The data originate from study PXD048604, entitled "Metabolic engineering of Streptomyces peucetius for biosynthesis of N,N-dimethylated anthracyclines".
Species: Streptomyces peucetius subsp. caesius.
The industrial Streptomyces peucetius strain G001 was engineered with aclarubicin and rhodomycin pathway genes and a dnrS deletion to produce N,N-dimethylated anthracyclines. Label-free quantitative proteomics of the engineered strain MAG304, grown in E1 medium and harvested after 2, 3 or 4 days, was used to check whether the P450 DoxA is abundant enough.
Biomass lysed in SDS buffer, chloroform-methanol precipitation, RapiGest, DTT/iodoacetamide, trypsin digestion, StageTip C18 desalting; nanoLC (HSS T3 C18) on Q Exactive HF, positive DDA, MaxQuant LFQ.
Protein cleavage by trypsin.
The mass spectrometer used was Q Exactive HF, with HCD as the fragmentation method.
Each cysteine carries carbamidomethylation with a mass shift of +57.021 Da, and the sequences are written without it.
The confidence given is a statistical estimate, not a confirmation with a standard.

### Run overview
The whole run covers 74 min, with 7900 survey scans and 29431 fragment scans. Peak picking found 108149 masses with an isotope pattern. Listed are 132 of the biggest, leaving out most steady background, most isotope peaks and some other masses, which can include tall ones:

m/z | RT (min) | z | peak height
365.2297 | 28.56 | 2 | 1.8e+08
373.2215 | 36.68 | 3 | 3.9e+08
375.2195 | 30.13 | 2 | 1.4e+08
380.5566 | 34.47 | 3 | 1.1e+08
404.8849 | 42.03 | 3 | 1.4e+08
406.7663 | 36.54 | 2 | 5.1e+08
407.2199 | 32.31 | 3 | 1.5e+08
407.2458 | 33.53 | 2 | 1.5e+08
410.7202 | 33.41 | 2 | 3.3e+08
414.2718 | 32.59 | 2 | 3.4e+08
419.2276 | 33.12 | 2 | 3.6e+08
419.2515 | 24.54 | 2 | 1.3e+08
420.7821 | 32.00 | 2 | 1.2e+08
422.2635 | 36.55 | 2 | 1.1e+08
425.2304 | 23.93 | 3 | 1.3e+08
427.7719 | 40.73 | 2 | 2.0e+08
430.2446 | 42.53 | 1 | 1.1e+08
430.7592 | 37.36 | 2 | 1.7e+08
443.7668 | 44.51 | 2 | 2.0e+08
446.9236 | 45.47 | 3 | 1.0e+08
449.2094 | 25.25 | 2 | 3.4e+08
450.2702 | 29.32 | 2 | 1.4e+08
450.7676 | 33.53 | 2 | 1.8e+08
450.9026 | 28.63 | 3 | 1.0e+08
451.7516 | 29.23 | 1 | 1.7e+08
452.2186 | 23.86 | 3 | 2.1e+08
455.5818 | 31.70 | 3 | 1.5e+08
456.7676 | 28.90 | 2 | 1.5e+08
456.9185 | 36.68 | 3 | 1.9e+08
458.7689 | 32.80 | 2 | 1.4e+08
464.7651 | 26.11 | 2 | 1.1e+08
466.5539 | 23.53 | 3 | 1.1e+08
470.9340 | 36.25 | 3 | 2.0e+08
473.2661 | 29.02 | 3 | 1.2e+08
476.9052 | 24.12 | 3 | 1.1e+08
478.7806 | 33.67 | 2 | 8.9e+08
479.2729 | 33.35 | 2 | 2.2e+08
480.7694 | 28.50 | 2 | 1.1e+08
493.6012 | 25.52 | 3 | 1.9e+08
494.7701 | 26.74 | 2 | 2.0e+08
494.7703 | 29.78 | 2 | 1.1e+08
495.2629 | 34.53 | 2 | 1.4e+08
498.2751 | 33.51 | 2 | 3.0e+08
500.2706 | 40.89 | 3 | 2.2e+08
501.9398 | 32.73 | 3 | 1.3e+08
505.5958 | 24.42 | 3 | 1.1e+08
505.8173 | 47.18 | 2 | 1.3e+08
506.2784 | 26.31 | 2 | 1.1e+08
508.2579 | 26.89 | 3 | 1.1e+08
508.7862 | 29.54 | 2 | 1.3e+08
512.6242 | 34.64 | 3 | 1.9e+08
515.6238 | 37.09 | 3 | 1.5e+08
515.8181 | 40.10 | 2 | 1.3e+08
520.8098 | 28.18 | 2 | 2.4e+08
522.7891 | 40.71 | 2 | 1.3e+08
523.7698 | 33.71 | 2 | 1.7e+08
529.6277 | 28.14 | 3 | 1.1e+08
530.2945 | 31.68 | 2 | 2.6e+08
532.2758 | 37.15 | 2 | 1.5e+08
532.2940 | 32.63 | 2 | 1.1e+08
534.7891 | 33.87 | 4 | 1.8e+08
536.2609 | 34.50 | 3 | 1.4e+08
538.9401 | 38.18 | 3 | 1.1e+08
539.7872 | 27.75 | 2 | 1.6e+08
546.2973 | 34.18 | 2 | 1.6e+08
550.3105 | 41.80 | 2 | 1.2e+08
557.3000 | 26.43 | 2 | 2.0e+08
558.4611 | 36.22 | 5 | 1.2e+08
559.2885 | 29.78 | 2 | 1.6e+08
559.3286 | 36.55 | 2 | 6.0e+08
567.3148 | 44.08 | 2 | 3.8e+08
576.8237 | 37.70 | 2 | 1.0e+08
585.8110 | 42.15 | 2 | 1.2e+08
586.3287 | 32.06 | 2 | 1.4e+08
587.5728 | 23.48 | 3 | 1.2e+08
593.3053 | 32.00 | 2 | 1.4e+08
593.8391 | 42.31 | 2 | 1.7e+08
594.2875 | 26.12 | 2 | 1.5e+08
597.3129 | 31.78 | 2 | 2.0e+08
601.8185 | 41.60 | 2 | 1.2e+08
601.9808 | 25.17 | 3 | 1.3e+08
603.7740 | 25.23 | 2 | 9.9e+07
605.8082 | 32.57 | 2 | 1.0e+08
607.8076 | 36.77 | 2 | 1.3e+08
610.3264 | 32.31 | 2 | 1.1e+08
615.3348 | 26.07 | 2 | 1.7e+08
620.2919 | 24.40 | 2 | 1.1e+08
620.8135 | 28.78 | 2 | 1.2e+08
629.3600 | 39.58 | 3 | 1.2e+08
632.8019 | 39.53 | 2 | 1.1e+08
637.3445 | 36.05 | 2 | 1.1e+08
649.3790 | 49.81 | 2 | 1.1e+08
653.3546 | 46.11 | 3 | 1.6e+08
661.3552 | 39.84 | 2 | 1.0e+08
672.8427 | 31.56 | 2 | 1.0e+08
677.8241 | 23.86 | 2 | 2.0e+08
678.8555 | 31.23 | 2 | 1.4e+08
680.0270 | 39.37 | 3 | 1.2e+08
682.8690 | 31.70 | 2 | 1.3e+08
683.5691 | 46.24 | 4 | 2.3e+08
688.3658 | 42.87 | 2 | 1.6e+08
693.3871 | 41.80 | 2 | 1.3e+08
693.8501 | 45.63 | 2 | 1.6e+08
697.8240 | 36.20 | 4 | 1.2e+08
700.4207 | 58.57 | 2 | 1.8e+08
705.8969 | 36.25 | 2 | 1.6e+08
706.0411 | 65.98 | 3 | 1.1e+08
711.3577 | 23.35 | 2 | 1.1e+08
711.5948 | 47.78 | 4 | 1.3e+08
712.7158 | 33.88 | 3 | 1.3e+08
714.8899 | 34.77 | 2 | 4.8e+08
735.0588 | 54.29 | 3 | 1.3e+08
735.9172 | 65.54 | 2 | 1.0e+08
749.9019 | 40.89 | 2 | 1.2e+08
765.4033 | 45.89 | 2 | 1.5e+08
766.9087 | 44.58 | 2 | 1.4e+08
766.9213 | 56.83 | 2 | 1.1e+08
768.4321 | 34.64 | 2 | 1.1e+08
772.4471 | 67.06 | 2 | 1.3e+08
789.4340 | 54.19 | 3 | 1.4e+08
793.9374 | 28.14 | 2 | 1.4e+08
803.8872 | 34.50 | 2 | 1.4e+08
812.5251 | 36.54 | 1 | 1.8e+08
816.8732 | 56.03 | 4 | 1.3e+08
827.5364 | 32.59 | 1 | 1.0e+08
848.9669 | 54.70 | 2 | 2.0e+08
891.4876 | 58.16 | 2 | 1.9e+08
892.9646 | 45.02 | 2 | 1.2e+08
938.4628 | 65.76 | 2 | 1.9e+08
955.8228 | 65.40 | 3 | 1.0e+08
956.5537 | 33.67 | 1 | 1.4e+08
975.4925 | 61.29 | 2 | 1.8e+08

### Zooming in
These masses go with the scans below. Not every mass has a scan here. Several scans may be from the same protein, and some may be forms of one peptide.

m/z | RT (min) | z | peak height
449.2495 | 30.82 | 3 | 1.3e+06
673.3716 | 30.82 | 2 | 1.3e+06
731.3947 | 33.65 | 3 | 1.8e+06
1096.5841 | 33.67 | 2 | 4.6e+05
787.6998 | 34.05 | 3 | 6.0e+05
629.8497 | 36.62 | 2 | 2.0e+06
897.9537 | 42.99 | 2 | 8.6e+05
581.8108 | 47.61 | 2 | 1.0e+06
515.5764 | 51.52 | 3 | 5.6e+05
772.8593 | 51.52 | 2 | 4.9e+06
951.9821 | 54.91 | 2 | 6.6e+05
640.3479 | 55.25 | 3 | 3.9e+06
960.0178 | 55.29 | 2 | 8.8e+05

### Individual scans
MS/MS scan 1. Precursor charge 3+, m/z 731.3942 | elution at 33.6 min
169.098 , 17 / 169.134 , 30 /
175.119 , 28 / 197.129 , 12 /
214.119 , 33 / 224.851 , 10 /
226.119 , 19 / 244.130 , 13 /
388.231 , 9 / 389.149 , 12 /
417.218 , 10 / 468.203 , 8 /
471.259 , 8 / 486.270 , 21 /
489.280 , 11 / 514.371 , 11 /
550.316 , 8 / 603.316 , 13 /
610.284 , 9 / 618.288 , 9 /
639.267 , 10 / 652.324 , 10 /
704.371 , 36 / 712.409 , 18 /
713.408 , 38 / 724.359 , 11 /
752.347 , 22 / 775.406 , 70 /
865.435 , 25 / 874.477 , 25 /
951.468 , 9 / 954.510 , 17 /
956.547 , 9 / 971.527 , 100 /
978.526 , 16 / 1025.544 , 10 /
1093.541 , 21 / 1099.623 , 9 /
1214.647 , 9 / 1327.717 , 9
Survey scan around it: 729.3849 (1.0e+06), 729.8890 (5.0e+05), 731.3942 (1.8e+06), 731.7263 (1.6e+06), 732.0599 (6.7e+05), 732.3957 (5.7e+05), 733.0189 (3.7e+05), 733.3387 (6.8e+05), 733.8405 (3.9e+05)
Ions assigned:
PV-CO internal 169.13
y1 175.12
PV internal 197.13
b3 214.12
DK internal 244.13
y4 388.23
GCHL internal 468.20
y5-H2O 471.26
y10++ 486.27
y5 489.28
y11++ 550.32
y6 603.32
b7 639.27
y7 704.37
y14-NH3++ 712.41
a8 724.36
b8 752.35
y8 775.41
b9 865.44
y9 874.48
y18++ 954.51
y10 971.53
b10 978.53
y20++ 1025.54
b11 1093.54
y11 1099.62
y12 1214.65
y13 1327.72
Sequence: AAAAGCHLLLDKPVATNTAAAR
Conf.: 99%

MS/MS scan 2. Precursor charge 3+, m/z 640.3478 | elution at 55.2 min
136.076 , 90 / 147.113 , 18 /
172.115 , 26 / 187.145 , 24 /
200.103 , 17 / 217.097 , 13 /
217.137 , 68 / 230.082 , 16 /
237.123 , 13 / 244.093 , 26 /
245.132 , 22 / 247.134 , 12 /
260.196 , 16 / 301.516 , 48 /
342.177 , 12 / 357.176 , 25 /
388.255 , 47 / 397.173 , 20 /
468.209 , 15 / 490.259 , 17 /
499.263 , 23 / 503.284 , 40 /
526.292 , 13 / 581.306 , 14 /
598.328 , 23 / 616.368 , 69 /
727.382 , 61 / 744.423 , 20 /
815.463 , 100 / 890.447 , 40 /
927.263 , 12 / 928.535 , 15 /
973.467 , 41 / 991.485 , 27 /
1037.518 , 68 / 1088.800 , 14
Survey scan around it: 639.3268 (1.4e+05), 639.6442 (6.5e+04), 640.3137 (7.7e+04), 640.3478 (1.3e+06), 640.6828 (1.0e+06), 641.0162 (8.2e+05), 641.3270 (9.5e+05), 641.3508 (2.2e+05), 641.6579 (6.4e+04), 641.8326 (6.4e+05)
Ions assigned:
imm. Y 136.08
y1 147.11
AQ internal 200.10
DGA internal 244.09
y2 260.20
NQV internal 342.18
QVE internal 357.18
y4 388.26
b5 499.26
y5 503.28
b6-NH3 581.31
b6 598.33
y6 616.37
b7 727.38
y7 744.42
y8 815.46
b8 890.45
y9 928.54
b9-H2O 973.47
b9 991.49
Sequence: KAGNQVEYTLAQLDGALK
Conf.: 99%

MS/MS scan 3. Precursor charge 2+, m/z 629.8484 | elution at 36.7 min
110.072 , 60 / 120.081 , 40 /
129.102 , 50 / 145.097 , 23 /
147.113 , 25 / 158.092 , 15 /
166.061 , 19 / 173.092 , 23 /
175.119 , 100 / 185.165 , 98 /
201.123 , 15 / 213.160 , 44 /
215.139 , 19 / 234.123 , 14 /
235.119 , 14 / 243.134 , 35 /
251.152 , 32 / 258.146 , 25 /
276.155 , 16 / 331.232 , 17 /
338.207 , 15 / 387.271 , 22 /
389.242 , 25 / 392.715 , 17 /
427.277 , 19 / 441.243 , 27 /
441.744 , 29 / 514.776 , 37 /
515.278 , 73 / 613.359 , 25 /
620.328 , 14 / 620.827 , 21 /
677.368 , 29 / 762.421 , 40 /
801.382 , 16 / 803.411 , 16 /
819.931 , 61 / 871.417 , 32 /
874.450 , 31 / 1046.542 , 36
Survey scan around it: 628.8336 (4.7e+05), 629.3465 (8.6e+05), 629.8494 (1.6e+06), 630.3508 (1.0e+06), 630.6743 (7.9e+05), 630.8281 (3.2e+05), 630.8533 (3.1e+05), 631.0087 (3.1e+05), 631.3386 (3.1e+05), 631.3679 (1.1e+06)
Ions assigned:
y1-H2O 129.10
y1 147.11
a2 185.17
y2-NH3 201.12
b2 213.16
y3 331.23
y10-H2O++ 514.78
y7 803.41
y8 874.45
y10 1046.54
Sequence: IVTAAEEDVLAK
Conf.: 90%
Source protein: Pyruvate kinase (pyk, A0ABY6I6S0)

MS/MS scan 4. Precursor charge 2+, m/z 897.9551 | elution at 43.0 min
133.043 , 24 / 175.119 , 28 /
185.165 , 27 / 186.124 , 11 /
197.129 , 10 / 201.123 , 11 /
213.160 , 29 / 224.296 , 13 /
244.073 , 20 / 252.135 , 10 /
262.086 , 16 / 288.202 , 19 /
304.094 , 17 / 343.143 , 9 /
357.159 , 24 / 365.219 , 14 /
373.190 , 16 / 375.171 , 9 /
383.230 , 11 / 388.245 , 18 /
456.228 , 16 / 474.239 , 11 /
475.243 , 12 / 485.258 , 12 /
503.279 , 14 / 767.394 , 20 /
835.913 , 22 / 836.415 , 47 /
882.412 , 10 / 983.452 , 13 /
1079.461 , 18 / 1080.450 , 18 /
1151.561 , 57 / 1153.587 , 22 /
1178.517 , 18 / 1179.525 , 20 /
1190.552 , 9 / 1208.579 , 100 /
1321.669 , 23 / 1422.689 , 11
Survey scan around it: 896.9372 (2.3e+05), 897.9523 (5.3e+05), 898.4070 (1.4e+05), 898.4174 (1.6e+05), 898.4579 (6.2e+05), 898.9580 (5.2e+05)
Ions assigned:
imm. C(cam) 133.04
a2 185.17
b2 213.16
CT-H2O internal 244.07
CT internal 262.09
CTL-H2O internal 357.16
b3 373.19
CTL internal 375.17
b4-H2O 456.23
b4 474.24
y4 503.28
y6 767.39
y7 882.41
y8 983.45
y10 1151.56
y11-H2O 1190.55
y11 1208.58
y12 1321.67
y13 1422.69
Sequence: IVCTLGPATDTYDQIK
Conf.: 99%
Source protein: Pyruvate kinase (pyk, A0ABY6I6S0)

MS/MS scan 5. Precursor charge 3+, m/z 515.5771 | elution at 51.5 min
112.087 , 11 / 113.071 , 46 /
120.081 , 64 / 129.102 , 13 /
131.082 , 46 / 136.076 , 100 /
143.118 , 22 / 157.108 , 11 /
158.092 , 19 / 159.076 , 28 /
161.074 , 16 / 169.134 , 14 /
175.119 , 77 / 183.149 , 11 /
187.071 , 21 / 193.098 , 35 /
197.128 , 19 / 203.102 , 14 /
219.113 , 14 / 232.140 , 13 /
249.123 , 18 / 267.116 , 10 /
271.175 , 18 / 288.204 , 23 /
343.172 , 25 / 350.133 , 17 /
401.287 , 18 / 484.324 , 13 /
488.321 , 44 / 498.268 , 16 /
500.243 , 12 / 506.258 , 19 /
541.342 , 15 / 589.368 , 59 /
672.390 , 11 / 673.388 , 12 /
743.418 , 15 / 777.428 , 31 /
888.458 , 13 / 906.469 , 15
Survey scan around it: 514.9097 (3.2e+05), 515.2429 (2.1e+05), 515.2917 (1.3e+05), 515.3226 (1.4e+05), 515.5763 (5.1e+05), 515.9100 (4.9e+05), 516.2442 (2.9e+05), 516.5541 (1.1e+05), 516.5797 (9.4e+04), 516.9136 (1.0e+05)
Ions assigned:
imm. R-NH3 112.09
a2 131.08
imm. Y 136.08
y1-H2O 157.11
y1-NH3 158.09
b2 159.08
y1 175.12
GE internal 187.07
y2-NH3 271.18
y2 288.20
GEY internal 350.13
y3 401.29
y4 488.32
y5 589.37
y7 777.43
y8-H2O 888.46
y8 906.47
Sequence: SAGEYMEGMTSIIR
Conf.: 99%

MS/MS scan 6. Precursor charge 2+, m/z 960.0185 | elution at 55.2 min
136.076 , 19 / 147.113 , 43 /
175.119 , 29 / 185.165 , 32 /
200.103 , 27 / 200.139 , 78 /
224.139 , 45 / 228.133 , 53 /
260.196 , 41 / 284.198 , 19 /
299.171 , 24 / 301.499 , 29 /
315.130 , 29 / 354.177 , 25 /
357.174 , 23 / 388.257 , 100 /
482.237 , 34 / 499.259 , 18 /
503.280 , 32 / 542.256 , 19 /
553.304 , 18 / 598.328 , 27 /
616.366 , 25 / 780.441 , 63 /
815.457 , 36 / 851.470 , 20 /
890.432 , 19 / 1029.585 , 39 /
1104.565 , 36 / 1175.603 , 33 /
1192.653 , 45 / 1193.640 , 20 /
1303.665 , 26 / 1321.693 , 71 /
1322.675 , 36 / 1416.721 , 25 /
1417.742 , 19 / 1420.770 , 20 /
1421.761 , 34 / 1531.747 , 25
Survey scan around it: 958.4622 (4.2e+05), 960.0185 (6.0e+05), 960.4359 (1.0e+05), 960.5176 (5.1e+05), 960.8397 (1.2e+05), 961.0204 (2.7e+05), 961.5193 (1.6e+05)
The same neutral mass as scan 2, at another charge and at about the same time. Shared peaks include scan 2's b6, b8, y1, y2, y4, y5, y6 and y8.
Ions assigned:
imm. Y 136.08
y1 147.11
AQ internal 200.10
b2 200.14
QV internal 228.13
y2 260.20
b4-NH3 354.18
QVE internal 357.17
y4 388.26
b5-NH3 482.24
b5 499.26
y5 503.28
b6 598.33
y6 616.37
y8 815.46
b8 890.43
y10 1029.59
b10 1104.57
b11 1175.60
y11 1192.65
b12 1303.67
y12 1321.69
b13 1416.72
y13 1420.77
y13 iso1 1421.76
b14 1531.75
Sequence: KAGNQVEYTLAQLDGALK
Conf.: 99%

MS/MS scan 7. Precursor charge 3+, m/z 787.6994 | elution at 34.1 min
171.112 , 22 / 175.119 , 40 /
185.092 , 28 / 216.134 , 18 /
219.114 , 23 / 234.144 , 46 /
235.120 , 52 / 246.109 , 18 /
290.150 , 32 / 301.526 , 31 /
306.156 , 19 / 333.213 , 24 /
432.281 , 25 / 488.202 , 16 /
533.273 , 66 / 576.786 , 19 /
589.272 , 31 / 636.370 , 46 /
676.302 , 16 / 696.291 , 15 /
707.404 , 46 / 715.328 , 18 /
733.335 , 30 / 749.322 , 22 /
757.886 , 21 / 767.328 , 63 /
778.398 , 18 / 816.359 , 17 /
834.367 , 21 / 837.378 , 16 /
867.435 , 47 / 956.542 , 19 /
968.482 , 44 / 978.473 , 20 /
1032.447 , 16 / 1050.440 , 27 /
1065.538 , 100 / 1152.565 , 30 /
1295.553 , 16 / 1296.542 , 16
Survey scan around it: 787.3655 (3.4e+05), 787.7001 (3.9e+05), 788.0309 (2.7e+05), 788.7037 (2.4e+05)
Ions assigned:
SP internal 185.09
y2-H2O 216.13
y2 234.14
PH internal 235.12
b3 246.11
PHA internal 306.16
y3 333.21
y4 432.28
y10++ 533.27
y11++ 576.79
PHAPGE internal 589.27
y6 636.37
b7 696.29
y7 707.40
b8-H2O 749.32
b8 767.33
y8 867.44
y9 968.48
b11-H2O 1032.45
b11 1050.44
y10 1065.54
y11 1152.57
b14 1295.55
Sequence: SGTTDPHAPGESASPTCAGFVVSK as its M+1 isotope
Conf.: 99%
Source protein: Ribonuclease P protein component (rnpA, A0ABY6I8F5)

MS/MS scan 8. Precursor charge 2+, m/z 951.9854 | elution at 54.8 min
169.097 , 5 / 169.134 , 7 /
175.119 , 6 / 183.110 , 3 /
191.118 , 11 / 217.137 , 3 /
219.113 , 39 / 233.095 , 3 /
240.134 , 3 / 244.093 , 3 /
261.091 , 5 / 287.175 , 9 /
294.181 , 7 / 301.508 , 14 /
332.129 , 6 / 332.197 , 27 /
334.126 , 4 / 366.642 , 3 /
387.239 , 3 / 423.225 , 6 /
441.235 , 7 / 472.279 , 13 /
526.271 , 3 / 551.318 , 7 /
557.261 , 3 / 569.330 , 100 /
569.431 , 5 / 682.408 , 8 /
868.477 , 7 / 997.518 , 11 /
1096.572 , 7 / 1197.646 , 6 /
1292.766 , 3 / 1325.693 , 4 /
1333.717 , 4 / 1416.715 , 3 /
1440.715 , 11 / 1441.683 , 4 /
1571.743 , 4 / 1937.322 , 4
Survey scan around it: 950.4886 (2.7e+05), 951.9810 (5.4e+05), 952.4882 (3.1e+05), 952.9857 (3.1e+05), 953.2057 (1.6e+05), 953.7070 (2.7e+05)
Ions assigned:
a2 191.12
b2 219.11
N[Deamidated]GA internal 244.09
PPV internal 294.18
b3 332.20
PPVE internal 423.23
y4 472.28
y5-H2O 551.32
y5 569.33
y6 682.41
y8 868.48
y9 997.52
y10 1096.57
y11 1197.65
y13 1325.69
y14 1440.72
y15 1571.74
Sequence: FALMN[Deamidated]GATVEGELPPVEK
Conf.: 90%

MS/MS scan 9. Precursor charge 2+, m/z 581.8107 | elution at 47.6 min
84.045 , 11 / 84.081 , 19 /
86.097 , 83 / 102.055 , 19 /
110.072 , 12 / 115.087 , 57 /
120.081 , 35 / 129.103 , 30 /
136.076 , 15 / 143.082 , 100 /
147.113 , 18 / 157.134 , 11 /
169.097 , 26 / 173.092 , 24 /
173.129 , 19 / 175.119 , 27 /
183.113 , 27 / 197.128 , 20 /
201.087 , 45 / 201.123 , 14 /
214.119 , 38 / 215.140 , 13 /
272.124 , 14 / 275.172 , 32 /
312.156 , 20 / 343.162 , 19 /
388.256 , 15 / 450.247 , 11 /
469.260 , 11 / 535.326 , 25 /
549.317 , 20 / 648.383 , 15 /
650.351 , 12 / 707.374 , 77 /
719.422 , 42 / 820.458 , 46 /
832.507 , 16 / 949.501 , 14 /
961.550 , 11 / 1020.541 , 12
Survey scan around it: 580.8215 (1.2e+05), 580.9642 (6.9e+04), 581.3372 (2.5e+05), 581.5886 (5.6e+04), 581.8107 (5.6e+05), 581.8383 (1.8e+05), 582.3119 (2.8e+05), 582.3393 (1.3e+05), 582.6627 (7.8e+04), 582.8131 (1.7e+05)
Ions assigned:
imm. E-H2O 84.05
imm. K-NH3 84.08
imm. L/I 86.10
imm. E 102.06
a2 115.09
imm. F 120.08
y1-H2O 129.10
b2 143.08
y1 147.11
AE-CO internal 173.09
AE internal 201.09
y2-NH3 201.12
b3 214.12
AAE internal 272.12
y3 275.17
b4 343.16
y4 388.26
y5 535.33
y6 650.35
y7 707.37
y8 820.46
y9 949.50
y10 1020.54
Sequence: AAAEIGDFLGAK
Conf.: 99%
Source protein: Pyruvate kinase (pyk, A0ABY6I6S0)

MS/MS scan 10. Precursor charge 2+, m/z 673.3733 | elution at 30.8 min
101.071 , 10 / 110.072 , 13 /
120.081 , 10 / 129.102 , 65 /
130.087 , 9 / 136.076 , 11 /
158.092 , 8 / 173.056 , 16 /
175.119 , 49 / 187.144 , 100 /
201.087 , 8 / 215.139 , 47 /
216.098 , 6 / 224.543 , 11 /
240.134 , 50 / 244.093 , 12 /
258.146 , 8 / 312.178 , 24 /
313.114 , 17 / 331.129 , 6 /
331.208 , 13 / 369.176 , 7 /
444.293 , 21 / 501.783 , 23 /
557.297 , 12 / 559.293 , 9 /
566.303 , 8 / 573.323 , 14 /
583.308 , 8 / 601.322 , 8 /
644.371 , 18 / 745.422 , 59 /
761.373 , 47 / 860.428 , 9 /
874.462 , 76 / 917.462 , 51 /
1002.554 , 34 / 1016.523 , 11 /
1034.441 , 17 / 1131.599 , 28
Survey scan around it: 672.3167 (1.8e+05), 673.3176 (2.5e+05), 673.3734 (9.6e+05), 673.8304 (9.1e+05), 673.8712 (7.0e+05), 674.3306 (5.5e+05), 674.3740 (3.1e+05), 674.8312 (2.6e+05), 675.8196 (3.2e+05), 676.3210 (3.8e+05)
Ions assigned:
y1-NH3 158.09
y1 175.12
a2 187.14
AE internal 201.09
b2 215.14
EK-H2O internal 240.13
EK internal 258.15
y3 331.21
y4 444.29
y9++ 501.78
y10-H2O++ 557.30
y10++ 566.30
a5 573.32
b5-H2O 583.31
b5 601.32
y6 644.37
y7 745.42
y8 874.46
y9 1002.55
y10 1131.60
Sequence: TLEKETAELGVR
Conf.: 99%
Looks chimeric with: DGASVGVGMGQVNR/2 at m/z 673.83, with b2 173.06, b3 244.09, y7 761.37, y9 917.46, y10 1016.52

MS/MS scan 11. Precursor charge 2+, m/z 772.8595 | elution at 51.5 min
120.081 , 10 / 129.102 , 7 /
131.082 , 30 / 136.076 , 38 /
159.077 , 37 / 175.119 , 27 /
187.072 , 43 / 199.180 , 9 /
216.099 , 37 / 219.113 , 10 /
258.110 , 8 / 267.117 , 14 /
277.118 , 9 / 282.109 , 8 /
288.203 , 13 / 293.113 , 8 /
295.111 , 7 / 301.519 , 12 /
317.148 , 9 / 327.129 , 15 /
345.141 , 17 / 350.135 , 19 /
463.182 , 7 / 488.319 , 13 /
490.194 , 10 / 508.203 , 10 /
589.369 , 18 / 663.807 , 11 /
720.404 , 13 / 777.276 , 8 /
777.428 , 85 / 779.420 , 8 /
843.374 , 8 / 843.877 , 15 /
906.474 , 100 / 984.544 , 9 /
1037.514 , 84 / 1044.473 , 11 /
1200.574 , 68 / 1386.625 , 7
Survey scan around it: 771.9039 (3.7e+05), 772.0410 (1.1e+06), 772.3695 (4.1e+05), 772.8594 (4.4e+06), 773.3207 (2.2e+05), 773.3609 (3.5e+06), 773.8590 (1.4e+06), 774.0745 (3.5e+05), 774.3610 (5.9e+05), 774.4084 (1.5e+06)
Same neutral mass as scan 5, in a different charge state and at about the same time. Shared peaks include that scan's b2, y1, y2, y4, y5, y7 and y8.
Ions assigned:
a2 131.08
imm. Y 136.08
b2 159.08
y1 175.12
GE internal 187.07
b3 216.10
AGE internal 258.11
YM-CO internal 267.12
y2 288.20
EY internal 293.11
YM internal 295.11
a4 317.15
b4-H2O 327.13
b4 345.14
GEY internal 350.14
y4 488.32
b5-H2O 490.19
b5 508.20
y5 589.37
y6 720.40
y7 777.43
y8 906.47
y9 1037.51
y10 1200.57
Sequence: SAGEYMEGMTSIIR
Conf.: 99%

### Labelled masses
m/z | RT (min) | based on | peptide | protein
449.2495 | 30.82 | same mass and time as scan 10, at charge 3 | TLEKETAELGVR | -
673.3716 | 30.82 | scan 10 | TLEKETAELGVR | -
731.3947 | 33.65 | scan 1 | AAAAGCHLLLDKPVATNTAAAR | -
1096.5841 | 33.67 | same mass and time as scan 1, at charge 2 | AAAAGCHLLLDKPVATNTAAAR | -
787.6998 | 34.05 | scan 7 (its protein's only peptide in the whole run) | SGTTDPHAPGESASPTCAGFVVSK as its M+1 isotope | rnpA (rests on one peptide)
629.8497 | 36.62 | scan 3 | IVTAAEEDVLAK | pyk
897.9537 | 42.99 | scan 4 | IVCTLGPATDTYDQIK | pyk
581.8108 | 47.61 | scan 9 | AAAEIGDFLGAK | pyk
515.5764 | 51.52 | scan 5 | SAGEYMEGMTSIIR | -
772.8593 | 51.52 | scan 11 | SAGEYMEGMTSIIR | -
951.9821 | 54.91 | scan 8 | FALMN[Deamidated]GATVEGELPPVEK | -
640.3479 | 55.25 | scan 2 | KAGNQVEYTLAQLDGALK | -
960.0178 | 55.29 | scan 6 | KAGNQVEYTLAQLDGALK | -

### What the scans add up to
- Scans 3, 4 and 9: 3 peptides of Pyruvate kinase (pyk, A0ABY6I6S0). These scans cover residues 6-21, 328-339 and 360-371 of its 475 residues.